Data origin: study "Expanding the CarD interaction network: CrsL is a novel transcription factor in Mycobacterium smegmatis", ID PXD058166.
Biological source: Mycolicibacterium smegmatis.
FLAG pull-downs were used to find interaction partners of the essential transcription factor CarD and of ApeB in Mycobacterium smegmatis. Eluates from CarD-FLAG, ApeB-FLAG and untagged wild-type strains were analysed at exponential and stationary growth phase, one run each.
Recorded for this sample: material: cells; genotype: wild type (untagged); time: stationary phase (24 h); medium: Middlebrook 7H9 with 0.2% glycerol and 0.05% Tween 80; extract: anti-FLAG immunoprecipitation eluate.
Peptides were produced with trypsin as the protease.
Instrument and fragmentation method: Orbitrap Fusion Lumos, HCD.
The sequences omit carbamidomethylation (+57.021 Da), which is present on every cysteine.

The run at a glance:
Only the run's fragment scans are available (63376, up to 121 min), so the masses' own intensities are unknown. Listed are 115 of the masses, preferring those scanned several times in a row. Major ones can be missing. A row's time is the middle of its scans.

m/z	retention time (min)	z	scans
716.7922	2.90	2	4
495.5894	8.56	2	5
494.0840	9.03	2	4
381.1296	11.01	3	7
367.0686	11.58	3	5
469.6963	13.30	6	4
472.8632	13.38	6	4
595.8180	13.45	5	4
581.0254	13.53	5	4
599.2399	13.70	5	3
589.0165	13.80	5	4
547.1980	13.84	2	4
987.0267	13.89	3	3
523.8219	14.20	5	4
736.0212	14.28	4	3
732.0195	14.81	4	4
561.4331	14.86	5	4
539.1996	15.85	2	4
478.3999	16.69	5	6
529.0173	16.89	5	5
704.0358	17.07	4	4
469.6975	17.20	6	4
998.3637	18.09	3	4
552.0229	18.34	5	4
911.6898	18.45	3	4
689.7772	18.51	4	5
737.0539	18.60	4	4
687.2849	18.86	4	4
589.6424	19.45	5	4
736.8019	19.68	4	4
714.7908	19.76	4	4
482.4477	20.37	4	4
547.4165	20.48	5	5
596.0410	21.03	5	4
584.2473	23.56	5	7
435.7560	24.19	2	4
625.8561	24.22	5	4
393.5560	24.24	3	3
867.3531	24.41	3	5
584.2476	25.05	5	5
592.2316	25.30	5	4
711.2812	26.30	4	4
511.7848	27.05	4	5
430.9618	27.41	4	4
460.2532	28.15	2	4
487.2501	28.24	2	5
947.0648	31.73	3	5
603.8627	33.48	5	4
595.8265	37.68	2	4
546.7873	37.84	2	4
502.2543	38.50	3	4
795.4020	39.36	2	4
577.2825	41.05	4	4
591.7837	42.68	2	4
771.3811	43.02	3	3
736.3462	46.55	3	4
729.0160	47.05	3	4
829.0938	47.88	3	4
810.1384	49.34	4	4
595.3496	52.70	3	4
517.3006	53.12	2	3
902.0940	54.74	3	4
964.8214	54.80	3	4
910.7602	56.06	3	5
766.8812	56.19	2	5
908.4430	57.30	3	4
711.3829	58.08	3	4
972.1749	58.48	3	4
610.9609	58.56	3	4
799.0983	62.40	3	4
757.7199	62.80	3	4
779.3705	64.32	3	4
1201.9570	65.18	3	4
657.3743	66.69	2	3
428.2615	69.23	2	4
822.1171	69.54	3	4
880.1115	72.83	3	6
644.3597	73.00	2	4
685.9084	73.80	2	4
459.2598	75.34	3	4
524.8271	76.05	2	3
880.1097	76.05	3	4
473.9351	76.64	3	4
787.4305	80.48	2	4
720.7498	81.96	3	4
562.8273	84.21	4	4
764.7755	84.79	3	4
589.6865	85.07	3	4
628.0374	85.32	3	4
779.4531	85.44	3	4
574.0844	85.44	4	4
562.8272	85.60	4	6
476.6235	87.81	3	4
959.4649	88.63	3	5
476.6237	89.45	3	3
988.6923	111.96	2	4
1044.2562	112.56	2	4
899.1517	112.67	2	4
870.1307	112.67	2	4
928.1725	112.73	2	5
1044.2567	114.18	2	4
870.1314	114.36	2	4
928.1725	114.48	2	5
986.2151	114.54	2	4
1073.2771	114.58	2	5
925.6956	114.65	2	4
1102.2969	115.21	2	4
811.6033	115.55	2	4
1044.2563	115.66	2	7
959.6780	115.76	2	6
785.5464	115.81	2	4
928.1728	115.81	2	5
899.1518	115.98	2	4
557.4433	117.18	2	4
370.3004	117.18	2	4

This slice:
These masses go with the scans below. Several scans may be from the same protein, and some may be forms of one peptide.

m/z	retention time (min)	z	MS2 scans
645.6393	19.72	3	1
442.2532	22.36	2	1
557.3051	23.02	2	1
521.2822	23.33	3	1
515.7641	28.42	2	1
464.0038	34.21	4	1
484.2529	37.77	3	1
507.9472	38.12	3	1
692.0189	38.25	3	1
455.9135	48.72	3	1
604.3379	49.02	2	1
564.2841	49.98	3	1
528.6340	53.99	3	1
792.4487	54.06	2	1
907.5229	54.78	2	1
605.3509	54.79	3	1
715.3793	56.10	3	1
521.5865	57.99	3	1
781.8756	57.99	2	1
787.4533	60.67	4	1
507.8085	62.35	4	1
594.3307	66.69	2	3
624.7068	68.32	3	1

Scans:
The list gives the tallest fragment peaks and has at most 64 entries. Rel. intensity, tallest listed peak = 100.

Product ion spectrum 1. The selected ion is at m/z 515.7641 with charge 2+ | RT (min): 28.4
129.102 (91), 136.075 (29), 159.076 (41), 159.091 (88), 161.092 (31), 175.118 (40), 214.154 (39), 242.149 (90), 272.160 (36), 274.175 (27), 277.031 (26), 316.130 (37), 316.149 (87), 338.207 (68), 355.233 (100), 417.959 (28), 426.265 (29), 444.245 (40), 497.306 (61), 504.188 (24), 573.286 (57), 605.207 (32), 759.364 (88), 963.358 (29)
Explained peaks:
m/z 316.149: y3 +PAE
m/z 444.245: y4 +K
m/z 573.286: y5 +E
m/z 759.364: y6 +W
m/z 159.076: b2 +TG
m/z 272.160: b3 +L
m/z 159.091: Imm-W
Best candidate: TGLWEKPAE (95%)
Source protein: Cyclic pyranopterin monophosphate synthase (moaC, A0R448)

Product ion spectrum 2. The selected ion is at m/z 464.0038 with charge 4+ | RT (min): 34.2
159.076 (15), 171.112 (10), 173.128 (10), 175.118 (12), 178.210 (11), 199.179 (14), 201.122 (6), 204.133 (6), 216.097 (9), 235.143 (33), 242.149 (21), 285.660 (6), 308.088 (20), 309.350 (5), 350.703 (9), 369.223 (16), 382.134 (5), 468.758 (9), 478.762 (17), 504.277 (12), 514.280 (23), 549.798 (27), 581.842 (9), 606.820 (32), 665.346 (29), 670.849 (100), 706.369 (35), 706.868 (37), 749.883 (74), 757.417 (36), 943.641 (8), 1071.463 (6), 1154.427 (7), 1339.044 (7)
Explained peaks:
m/z 175.118: y1 +R
m/z 369.223: y3 +PP
m/z 478.762: y7^2
m/z 514.280: y8^2 +A
m/z 549.798: y9^2 +A
m/z 606.820: y10^2 +N
m/z 670.849: y12^2 +GA
m/z 706.369: y13^2 +A
m/z 749.883: y14^2 +S
m/z 242.149: b3 +AGL
m/z 159.076: int. SA
m/z 171.112: int. GL
m/z 173.128: int. IS-CO
m/z 201.122: int. IS
m/z 216.097: int. SAG
m/z 706.868: y13^2+i
Best candidate: AGLISAGANAAFFRHPPR (99%)
Source protein: Phosphatidylserine decarboxylase proenzyme (psd, A0QQS6)

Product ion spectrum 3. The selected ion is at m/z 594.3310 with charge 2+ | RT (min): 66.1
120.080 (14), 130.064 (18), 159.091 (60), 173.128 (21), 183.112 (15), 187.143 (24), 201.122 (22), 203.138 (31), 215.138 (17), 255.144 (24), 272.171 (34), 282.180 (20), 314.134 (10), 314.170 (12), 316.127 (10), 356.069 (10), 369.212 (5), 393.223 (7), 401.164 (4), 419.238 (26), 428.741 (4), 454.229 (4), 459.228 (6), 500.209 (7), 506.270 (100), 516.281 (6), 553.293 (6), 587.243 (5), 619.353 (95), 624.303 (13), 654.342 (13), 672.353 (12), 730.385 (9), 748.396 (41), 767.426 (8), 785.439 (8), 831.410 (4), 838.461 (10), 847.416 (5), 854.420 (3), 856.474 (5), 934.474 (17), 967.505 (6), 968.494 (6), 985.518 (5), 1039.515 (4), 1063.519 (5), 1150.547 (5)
Explained peaks:
m/z 203.138: y2 +LA
m/z 215.138: b2 +TL
m/z 672.353: b7
m/z 785.439: b8 +L
m/z 856.474: b9 +A
m/z 985.518: b10 +E
m/z 314.170: y3-H2O
m/z 454.229: b5-H2O
m/z 654.342: b7-H2O
m/z 767.426: b8-H2O
m/z 838.461: b9-H2O
m/z 967.505: b10-H2O
m/z 187.143: a2
Best candidate: TLAGETVLAELA (90%)
Source protein: Phosphatidylserine decarboxylase proenzyme (psd, A0QQS6)
Probable co-eluting peptide: VTVFSPSEWELSFPR, 3+, precursor 594.30. Ions: b2 201.122, y2 272.171, y3 419.238, y4 506.270, y5 619.353, y6 748.396, b8 847.416, y7 934.474, y8 1063.519, y9 1150.547

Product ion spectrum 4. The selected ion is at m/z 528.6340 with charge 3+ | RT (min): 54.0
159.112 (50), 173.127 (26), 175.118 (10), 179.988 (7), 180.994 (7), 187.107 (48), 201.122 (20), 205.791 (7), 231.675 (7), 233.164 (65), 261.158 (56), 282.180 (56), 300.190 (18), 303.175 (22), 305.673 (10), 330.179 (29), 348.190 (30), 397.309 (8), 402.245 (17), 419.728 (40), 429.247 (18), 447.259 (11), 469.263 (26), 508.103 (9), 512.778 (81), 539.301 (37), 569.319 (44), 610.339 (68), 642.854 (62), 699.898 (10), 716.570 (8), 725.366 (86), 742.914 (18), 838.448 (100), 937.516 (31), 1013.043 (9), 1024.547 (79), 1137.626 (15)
Explained peaks:
m/z 175.118: y1 +R
m/z 303.175: y2 +Q
m/z 402.245: y3 +V
m/z 539.301: y4 +H
m/z 610.339: y5 +A
m/z 305.673: y5^2
m/z 725.366: y6 +D
m/z 838.448: y7 +L
m/z 419.728: y7^2
m/z 937.516: y8 +V
m/z 469.263: y8^2
m/z 1024.547: y9 +S
m/z 512.778: y9^2
m/z 1137.626: y10 +L
m/z 569.319: y10^2
m/z 642.854: y11^2 +F
m/z 742.914: y13^2 +SI
m/z 187.107: b2 +VS
m/z 300.190: b3 +I
m/z 447.259: b4 +F
m/z 282.180: b3-H2O
m/z 429.247: b4-H2O
m/z 159.112: a2
m/z 173.127: int. SI-CO
m/z 201.122: int. SI
m/z 233.164: int. IF-CO
m/z 261.158: int. IF
m/z 330.179: int. SIF-H2O
m/z 348.190: int. SIF
Best candidate: VSIFLSVLDAHVQR (99%)
Source protein: Phosphatidylserine decarboxylase proenzyme (psd, A0QQS6)

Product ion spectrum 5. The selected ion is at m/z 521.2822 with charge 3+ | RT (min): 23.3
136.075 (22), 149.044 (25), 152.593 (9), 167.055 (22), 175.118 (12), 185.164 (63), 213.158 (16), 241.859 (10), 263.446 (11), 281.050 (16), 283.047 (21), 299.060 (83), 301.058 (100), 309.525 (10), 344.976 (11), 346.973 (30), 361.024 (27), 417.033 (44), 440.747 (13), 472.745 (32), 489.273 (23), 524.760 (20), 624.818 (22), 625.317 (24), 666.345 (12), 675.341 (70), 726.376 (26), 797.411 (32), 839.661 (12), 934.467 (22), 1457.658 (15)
Explained peaks:
m/z 175.118: y1 +R
m/z 726.376: y6
m/z 797.411: y7 +A
m/z 934.467: y8 +H
m/z 524.760: y9^2 +N
m/z 624.818: y11^2 +TV
m/z 675.341: y12^2 +T
m/z 213.158: b2 +LV
m/z 185.164: a2
m/z 625.317: y11^2+i
Best candidate: LVTTVNHAFTTTTR (99%)
Source protein: Cytochrome P450 CYP136 (cyp136, I7F7B7)

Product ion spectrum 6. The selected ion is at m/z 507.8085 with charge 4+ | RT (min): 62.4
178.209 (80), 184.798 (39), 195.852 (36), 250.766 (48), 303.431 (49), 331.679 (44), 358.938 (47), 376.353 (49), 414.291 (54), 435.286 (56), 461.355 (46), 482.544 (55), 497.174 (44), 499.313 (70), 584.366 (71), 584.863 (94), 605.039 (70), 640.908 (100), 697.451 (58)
Explained peaks:
m/z 435.286: y8^2
m/z 499.313: y9^2 +Q
m/z 584.366: y11^2 +AV
m/z 640.908: y12^2 +I
m/z 697.451: y13^2 +I
m/z 482.544: y18^4
m/z 584.863: y11^2+i
Best candidate: TPEGLHIIAVQIAGLIARR (90%)
Source protein: Phosphatidylserine decarboxylase proenzyme (psd, A0QQS6)

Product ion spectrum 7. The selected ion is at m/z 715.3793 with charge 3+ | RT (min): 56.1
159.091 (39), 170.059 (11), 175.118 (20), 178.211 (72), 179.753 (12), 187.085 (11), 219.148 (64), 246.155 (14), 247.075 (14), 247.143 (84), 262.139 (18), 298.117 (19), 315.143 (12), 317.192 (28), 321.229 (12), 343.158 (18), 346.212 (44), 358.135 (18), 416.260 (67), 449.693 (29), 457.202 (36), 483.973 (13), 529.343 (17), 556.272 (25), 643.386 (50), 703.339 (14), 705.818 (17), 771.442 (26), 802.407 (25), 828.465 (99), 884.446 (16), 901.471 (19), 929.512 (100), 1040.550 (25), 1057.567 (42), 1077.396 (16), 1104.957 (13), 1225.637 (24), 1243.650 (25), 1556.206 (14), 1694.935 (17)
Explained peaks:
m/z 175.118: y1 +R
m/z 246.155: y2 +A
m/z 317.192: y3 +A
m/z 416.260: y4 +V
m/z 529.343: y5 +I
m/z 643.386: y6 +N
m/z 771.442: y7 +Q
m/z 828.465: y8 +G
m/z 929.512: y9 +T
m/z 1057.567: y10 +Q
m/z 1243.650: y11 +W
m/z 247.143: b2 +VF
m/z 346.212: b3 +V
m/z 802.407: b7
m/z 901.471: b8 +V
m/z 1040.550: y10-NH3
m/z 1225.637: y11-H2O
m/z 884.446: b8-NH3
m/z 219.148: a2
m/z 315.143: int. WQ
m/z 343.158: int. NEV
m/z 358.135: int. NNE
m/z 457.202: int. VNNE
m/z 159.091: Imm-W
Best candidate: VFVVNNEVWQTGQNIVAAR (99%)
Source protein: Periplasmic binding protein (MSMEG_1039, A0QR99)

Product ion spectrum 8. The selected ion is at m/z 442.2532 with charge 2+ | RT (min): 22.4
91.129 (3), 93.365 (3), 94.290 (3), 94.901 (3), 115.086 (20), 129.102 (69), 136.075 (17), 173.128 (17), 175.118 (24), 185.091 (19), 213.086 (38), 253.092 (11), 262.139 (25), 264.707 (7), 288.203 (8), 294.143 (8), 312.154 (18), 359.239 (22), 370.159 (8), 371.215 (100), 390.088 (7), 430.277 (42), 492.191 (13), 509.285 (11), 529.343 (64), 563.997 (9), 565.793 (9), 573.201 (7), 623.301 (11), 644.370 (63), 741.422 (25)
Explained peaks:
m/z 175.118: y1 +R
m/z 288.203: y2 +I
m/z 359.239: y3 +A
m/z 430.277: y4 +A
m/z 529.343: y5 +V
m/z 644.370: y6 +D
m/z 741.422: y7 +P
m/z 371.215: y7^2
m/z 115.086: a2
m/z 185.091: int. PD-CO
m/z 213.086: int. PD
m/z 312.154: int. PDV
Best candidate: AAPDVAAIR (99%)
Source protein: Periplasmic binding protein (MSMEG_1039, A0QR99)

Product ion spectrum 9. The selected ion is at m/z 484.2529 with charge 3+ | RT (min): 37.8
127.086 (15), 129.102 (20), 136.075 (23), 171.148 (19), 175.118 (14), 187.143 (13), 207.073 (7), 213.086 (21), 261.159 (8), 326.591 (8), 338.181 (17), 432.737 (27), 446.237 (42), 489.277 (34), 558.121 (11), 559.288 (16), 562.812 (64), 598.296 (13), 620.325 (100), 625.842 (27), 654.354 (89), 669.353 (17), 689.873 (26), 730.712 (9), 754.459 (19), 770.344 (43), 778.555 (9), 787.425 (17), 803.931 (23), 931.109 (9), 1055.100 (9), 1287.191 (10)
Explained peaks:
m/z 175.118: y1 +R
m/z 432.737: y6^2
m/z 489.277: y7^2 +I
m/z 562.812: y8^2 +F
m/z 620.325: y9^2 +D
m/z 446.237: y10^3 +P
m/z 136.075: Imm-Y
Best candidate: GGPDFILEQYRR (90%)
Source protein: Cytochrome P450 CYP136 (cyp136, I7F7B7)

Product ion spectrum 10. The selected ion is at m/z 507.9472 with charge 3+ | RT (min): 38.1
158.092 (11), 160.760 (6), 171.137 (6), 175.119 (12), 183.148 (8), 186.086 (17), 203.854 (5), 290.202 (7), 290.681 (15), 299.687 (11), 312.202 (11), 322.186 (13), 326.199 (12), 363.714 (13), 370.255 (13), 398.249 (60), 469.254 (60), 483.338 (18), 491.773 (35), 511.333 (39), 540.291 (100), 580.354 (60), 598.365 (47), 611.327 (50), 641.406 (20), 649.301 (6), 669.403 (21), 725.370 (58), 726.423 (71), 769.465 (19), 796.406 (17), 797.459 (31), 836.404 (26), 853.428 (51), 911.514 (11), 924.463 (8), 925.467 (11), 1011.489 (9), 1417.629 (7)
Explained peaks:
m/z 175.119: y1 +R
m/z 322.186: y2 +F
m/z 469.254: y3 +F
m/z 540.291: y4 +A
m/z 611.327: y5 +A
m/z 725.370: y6 +N
m/z 796.406: y7 +A
m/z 853.428: y8 +G
m/z 924.463: y9 +A
m/z 1011.489: y10 +S
m/z 398.249: b4
m/z 511.333: b5 +I
m/z 598.365: b6 +S
m/z 299.687: b6^2
m/z 669.403: b7 +A
m/z 726.423: b8 +G
m/z 363.714: b8^2
m/z 797.459: b9 +A
m/z 491.773: b11^2 +NA
m/z 158.092: y1-NH3
m/z 836.404: y8-NH3
m/z 580.354: b6-H2O
m/z 290.681: b6-H2O^2
m/z 326.199: b7-H2O^2
m/z 370.255: a4
m/z 483.338: a5
m/z 641.406: a7
m/z 769.465: a9
m/z 186.086: int. AN
Best candidate: RAGLISAGANAAFFR (99%)
Source protein: Phosphatidylserine decarboxylase proenzyme (psd, A0QQS6)

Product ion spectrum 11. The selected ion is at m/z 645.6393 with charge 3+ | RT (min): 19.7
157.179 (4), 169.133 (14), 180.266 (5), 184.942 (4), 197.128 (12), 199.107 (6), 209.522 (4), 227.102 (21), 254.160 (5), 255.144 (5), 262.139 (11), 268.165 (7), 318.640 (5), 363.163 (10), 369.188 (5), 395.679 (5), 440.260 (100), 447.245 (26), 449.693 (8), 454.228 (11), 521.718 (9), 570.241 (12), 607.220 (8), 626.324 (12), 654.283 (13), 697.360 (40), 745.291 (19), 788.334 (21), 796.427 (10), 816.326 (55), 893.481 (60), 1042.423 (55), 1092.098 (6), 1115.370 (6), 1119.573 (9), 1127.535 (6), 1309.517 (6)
Explained peaks:
m/z 440.260: y4
m/z 626.324: y6 +AD
m/z 697.360: y7 +A
m/z 796.427: y8 +V
m/z 893.481: y9 +P
m/z 447.245: y9^2
m/z 1119.573: y11 +PE
m/z 254.160: b2 +RP
m/z 369.188: b3 +D
m/z 745.291: b6 +ESC
m/z 816.326: b7 +A
m/z 1042.423: b9 +PE
m/z 521.718: b9^2
m/z 570.241: b10^2 +P
m/z 255.144: y2-NH3
m/z 788.334: b15-NH3^2
m/z 169.133: int. PV-CO
m/z 197.128: int. PV
m/z 199.107: int. PE-CO
m/z 227.102: int. PE
m/z 268.165: int. PVA
m/z 454.228: int. PVAAD
Best candidate: RPDESCAPEPVAADPAPR (99%)
Source protein: Periplasmic binding protein (MSMEG_1039, A0QR99)

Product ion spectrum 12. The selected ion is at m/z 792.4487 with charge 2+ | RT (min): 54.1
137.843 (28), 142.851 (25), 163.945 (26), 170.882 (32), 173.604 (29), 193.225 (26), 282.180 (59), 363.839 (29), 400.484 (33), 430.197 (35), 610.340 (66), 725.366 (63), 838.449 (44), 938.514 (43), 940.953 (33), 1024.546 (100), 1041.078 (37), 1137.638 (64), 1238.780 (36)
The same neutral mass as scan 4, in a different charge state and at about the same time. Recurring here: that scan's y5, y6, y7, y9 and y10.
Explained peaks:
m/z 610.340: y5
m/z 725.366: y6 +D
m/z 838.449: y7 +L
m/z 1024.546: y9 +SV
m/z 1137.638: y10 +L
m/z 282.180: b3-H2O
Best candidate: VSIFLSVLDAHVQR (90%)
Source protein: Phosphatidylserine decarboxylase proenzyme (psd, A0QQS6)

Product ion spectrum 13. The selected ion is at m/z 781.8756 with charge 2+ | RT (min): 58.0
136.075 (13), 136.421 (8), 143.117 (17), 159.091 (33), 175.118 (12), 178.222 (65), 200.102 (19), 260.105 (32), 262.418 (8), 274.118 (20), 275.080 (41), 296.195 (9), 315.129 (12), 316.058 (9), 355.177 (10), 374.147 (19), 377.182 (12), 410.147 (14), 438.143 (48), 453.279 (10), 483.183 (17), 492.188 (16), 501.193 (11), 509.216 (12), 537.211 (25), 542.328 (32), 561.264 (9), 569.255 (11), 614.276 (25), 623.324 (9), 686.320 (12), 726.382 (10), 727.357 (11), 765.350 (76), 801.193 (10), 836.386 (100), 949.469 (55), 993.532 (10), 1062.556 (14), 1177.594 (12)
Explained peaks:
m/z 175.118: y1 +R
m/z 561.264: y5
m/z 765.350: y7 +GF
m/z 836.386: y8 +A
m/z 949.469: y9 +I
m/z 1062.556: y10 +L
m/z 200.102: b3 +AGA
m/z 501.193: b6 +ADD
m/z 614.276: b7 +L
m/z 727.357: b8 +I
m/z 483.183: b6-H2O
m/z 315.129: int. GAAD
Best candidate: AGAADDLIAGFEDAAR (99%)
Source protein: Periplasmic binding protein (MSMEG_1039, A0QR99)

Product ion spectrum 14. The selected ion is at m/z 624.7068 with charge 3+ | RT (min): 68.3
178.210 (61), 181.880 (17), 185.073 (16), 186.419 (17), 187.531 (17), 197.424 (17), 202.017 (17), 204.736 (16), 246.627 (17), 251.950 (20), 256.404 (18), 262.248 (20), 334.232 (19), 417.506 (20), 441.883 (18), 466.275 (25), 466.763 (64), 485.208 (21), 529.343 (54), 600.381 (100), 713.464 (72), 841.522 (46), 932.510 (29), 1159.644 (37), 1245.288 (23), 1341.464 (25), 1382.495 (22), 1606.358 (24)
Explained peaks:
m/z 529.343: y5
m/z 600.381: y6 +A
m/z 713.464: y7 +I
m/z 841.522: y8 +Q
m/z 932.510: b9
m/z 466.763: b9^2
m/z 1159.644: b11 +VQ
Best candidate: TPEGLHIIAVQIAGLIAR (90%)
Source protein: Phosphatidylserine decarboxylase proenzyme (psd, A0QQS6)

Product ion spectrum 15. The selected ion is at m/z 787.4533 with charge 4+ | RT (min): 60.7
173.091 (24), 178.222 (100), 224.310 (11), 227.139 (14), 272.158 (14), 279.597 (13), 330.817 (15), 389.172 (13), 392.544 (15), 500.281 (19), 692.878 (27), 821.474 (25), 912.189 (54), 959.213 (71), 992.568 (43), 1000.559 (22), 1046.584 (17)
Explained peaks:
m/z 500.281: y10^2
m/z 692.878: y15^2
m/z 1046.584: y22^2
m/z 821.474: y25^3 +LTR
m/z 959.213: y30^3
m/z 173.091: b2 +TA
m/z 272.158: b3 +V
Best candidate: TAVAAGTLLTRPDVVALIASGGLPKGDALATAR (60%)
Source protein: Cyclic pyranopterin monophosphate synthase (moaC, A0R448), if the peptide is right

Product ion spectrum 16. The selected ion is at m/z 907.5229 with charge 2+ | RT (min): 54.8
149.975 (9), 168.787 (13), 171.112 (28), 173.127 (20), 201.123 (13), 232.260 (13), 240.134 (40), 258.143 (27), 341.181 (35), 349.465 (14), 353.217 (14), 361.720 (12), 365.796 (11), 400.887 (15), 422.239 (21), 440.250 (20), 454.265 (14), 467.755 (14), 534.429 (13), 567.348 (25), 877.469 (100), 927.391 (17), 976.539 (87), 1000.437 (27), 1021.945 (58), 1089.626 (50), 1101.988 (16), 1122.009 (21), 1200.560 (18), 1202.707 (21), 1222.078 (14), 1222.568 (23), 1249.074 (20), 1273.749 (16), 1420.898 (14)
Explained peaks:
m/z 877.469: y9
m/z 976.539: y10 +V
m/z 1089.626: y11 +L
m/z 1202.707: y12 +L
m/z 1273.749: y13 +A
m/z 171.112: b2 +AV
m/z 240.134: int. SVA-H2O
m/z 258.143: int. SVA
m/z 341.181: int. PTAA
m/z 454.265: int. PTAAL
m/z 567.348: int. PTAALL
Best candidate: AVTPTAALLVGSTSLSVAR (90%)
Source protein: Universal stress protein family protein (MSMEG_5733, A0R478)

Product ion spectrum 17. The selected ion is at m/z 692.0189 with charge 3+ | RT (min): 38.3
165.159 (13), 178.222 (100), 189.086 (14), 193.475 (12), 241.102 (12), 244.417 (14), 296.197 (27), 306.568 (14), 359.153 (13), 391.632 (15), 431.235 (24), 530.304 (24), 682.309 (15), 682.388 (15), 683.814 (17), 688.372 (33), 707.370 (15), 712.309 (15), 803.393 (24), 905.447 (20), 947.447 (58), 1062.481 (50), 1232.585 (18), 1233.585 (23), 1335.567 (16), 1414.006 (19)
Explained peaks:
m/z 431.235: y4
m/z 530.304: y5 +V
m/z 688.372: y7 +SA
m/z 803.393: y8 +D
m/z 947.447: y10 +GS
m/z 1062.481: y11 +D
m/z 1232.585: y13 +GI
m/z 189.086: b2 +ST
m/z 359.153: b4-H2O
m/z 296.197: int. PVV
m/z 1233.585: y13+i
Best candidate: STSTAPVVVGIDGSDSAVNAAR (90%)
Source protein: Universal stress protein family protein (MSMEG_5733, A0R478)

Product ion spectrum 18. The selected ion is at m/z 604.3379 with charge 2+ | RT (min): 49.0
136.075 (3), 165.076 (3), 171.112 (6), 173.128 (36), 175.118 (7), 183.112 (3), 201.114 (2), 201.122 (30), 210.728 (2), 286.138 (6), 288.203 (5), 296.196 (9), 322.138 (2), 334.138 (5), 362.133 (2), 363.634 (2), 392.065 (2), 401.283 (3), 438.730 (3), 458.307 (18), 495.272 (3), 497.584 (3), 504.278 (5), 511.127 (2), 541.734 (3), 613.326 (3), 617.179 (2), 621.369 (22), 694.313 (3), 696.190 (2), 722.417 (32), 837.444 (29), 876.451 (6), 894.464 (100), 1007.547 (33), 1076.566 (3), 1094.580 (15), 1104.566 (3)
Explained peaks:
m/z 175.118: y1 +R
m/z 288.203: y2 +I
m/z 401.283: y3 +L
m/z 458.307: y4 +G
m/z 621.369: y5 +Y
m/z 722.417: y6 +T
m/z 837.444: y7 +D
m/z 894.464: y8 +G
m/z 1007.547: y9 +I
m/z 504.278: y9^2
m/z 1094.580: y10 +S
m/z 201.122: b2 +LS
m/z 876.451: y8-H2O
m/z 438.730: y8-H2O^2
m/z 495.272: y9-H2O^2
m/z 1076.566: y10-H2O
m/z 183.112: b2-H2O
m/z 296.196: b3-H2O
m/z 173.128: a2
m/z 171.112: int. IG
m/z 286.138: int. IGD
m/z 322.138: int. TYG
m/z 136.075: Imm-Y
Best candidate: LSIGDTYGLIR (99%)
Source protein: Phosphatidylserine decarboxylase proenzyme (psd, A0QQS6)

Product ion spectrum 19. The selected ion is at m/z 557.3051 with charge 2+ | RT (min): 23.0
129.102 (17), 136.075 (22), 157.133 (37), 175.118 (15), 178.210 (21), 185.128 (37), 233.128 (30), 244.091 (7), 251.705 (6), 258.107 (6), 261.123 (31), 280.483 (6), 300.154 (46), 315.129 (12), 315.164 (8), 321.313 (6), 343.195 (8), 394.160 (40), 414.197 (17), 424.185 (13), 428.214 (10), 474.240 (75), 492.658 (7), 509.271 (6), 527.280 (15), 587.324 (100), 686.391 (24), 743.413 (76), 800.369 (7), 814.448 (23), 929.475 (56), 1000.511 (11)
Explained peaks:
m/z 175.118: y1 +R
m/z 474.240: y4 +GNQ
m/z 587.324: y5 +L
m/z 686.391: y6 +V
m/z 743.413: y7 +G
m/z 814.448: y8 +A
m/z 929.475: y9 +D
m/z 1000.511: y10 +A
m/z 185.128: b2 +IA
m/z 300.154: b3 +D
m/z 428.214: b5 +AG
m/z 527.280: b6 +V
m/z 509.271: b6-H2O
m/z 157.133: a2
m/z 244.091: int. DAG
m/z 258.107: int. ADA
m/z 315.129: int. ADAG
Best candidate: IADAGVLGNQR (99%)
Source protein: Periplasmic binding protein (MSMEG_1039, A0QR99)

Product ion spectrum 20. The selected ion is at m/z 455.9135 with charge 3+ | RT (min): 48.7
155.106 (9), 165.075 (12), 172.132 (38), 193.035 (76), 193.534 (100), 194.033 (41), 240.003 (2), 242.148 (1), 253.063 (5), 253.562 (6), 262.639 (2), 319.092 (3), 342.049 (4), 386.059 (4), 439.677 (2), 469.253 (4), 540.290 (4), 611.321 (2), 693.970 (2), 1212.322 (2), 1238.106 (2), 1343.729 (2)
Relative to scan 10, the neutral mass is about 156.10 Da lighter. Shared peaks include that scan's y3, y4 and y5. Moved by the same mass: scan 10's b4 to 242.148 (b3 here).
Explained peaks:
m/z 469.253: y3 +FFR
m/z 540.290: y4 +A
m/z 611.321: y5 +A
m/z 242.148: b3 +AGL
Best candidate: AGLISAGANAAFFR (90%)
Source protein: Phosphatidylserine decarboxylase proenzyme (psd, A0QQS6)

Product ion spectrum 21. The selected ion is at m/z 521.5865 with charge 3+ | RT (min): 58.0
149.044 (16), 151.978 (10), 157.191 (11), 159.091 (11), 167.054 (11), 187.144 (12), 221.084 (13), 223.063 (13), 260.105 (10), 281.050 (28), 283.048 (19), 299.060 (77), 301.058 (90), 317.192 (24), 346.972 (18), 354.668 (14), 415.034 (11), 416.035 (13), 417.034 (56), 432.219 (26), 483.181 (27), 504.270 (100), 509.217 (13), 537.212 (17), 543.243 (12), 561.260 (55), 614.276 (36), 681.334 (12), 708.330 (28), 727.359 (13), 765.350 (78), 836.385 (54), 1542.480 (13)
The same neutral mass as scan 13, at another charge and at about the same time. Recurring here: scan 13's b7, b8, y5, y7 and y8.
Explained peaks:
m/z 317.192: y3 +AAR
m/z 432.219: y4 +D
m/z 561.260: y5 +E
m/z 708.330: y6 +F
m/z 354.668: y6^2
m/z 765.350: y7 +G
m/z 836.385: y8 +A
m/z 614.276: b7
m/z 727.359: b8 +I
m/z 483.181: b6-H2O
Best candidate: AGAADDLIAGFEDAAR (90%)
Source protein: Periplasmic binding protein (MSMEG_1039, A0QR99)

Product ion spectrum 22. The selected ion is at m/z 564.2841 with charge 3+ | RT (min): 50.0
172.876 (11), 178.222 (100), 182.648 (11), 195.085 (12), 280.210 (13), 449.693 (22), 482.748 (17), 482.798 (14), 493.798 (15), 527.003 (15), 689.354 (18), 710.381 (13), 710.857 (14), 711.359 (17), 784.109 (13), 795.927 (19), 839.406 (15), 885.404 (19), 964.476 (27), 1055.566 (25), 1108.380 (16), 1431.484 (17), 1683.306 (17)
Explained peaks:
m/z 689.354: y6
m/z 964.476: y9 +AGF
m/z 482.748: y9^2
m/z 710.857: y13^2
m/z 711.359: y13^2+i
Best candidate: AGAADDLIAGFEDAARK (60%)
Source protein: Periplasmic binding protein (MSMEG_1039, A0QR99), if the peptide is right

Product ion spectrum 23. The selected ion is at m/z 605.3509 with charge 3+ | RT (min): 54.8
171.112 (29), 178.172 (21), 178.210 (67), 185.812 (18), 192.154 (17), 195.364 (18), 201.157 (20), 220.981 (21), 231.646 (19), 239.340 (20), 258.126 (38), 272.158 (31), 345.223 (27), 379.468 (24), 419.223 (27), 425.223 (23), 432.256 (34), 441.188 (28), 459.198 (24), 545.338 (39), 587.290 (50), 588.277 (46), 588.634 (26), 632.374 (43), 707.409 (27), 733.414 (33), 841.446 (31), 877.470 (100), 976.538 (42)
The same neutral mass as scan 16, in a different charge state and at about the same time. Recurring here: scan 16's b2, y9 and y10.
Explained peaks:
m/z 345.223: y3 +VAR
m/z 432.256: y4 +S
m/z 545.338: y5 +L
m/z 632.374: y6 +S
m/z 733.414: y7 +T
m/z 877.470: y9 +GS
m/z 976.538: y10 +V
m/z 171.112: b2 +AV
m/z 272.158: b3 +T
m/z 707.409: b8-H2O
Best candidate: AVTPTAALLVGSTSLSVAR (99%)
Source protein: Universal stress protein family protein (MSMEG_5733, A0R478)

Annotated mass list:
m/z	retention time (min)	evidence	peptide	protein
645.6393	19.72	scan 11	RPDESCAPEPVAADPAPR	Periplasmic binding protein (A0QR99)
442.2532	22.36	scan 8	AAPDVAAIR	Periplasmic binding protein (A0QR99)
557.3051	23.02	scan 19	IADAGVLGNQR	Periplasmic binding protein (A0QR99)
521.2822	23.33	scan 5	LVTTVNHAFTTTTR	cyp136
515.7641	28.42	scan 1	TGLWEKPAE	moaC
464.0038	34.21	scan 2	AGLISAGANAAFFRHPPR	psd
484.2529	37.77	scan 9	GGPDFILEQYRR	cyp136
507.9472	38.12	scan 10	RAGLISAGANAAFFR	psd
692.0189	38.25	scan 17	STSTAPVVVGIDGSDSAVNAAR	Universal stress protein family protein (A0R478)
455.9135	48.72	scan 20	AGLISAGANAAFFR	psd
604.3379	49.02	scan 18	LSIGDTYGLIR	psd
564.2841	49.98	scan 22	AGAADDLIAGFEDAARK (uncertain)	Periplasmic binding protein (A0QR99), if the peptide is right
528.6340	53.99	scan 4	VSIFLSVLDAHVQR	psd
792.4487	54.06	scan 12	VSIFLSVLDAHVQR	psd
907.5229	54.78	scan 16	AVTPTAALLVGSTSLSVAR	Universal stress protein family protein (A0R478)
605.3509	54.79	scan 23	AVTPTAALLVGSTSLSVAR	Universal stress protein family protein (A0R478)
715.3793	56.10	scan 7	VFVVNNEVWQTGQNIVAAR	Periplasmic binding protein (A0QR99)
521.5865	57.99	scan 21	AGAADDLIAGFEDAAR	Periplasmic binding protein (A0QR99)
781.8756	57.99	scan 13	AGAADDLIAGFEDAAR	Periplasmic binding protein (A0QR99)
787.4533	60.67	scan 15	TAVAAGTLLTRPDVVALIASGGLPKGDALATAR (uncertain)	moaC, if the peptide is right
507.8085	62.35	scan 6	TPEGLHIIAVQIAGLIARR	psd
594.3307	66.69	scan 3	TLAGETVLAELA	psd
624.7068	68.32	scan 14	TPEGLHIIAVQIAGLIAR	psd

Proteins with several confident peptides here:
- Scans 2, 3, 4, 6, 10, 12, 14, 18 and 20: 8 peptides of Phosphatidylserine decarboxylase proenzyme (psd, A0QQS6). These scans cover residues 51-69, 108-121, 159-177, 188-198 and 221-232 of its 232 residues.
- Scans 5 and 9: 2 peptides of Cytochrome P450 CYP136 (cyp136, I7F7B7). These scans cover residues 76-87 and 217-230 of its 494 residues.
- Scans 7, 8, 11, 13, 19 and 21: 5 peptides of Periplasmic binding protein (MSMEG_1039, A0QR99). These scans cover residues 43-71, 146-154, 205-220 and 325-343 of its 357 residues. Scan 22 may belong here too.
- Scans 16, 17 and 23: 2 peptides of Universal stress protein family protein (MSMEG_5733, A0R478). These scans cover residues 2-23 and 117-135 of its 292 residues.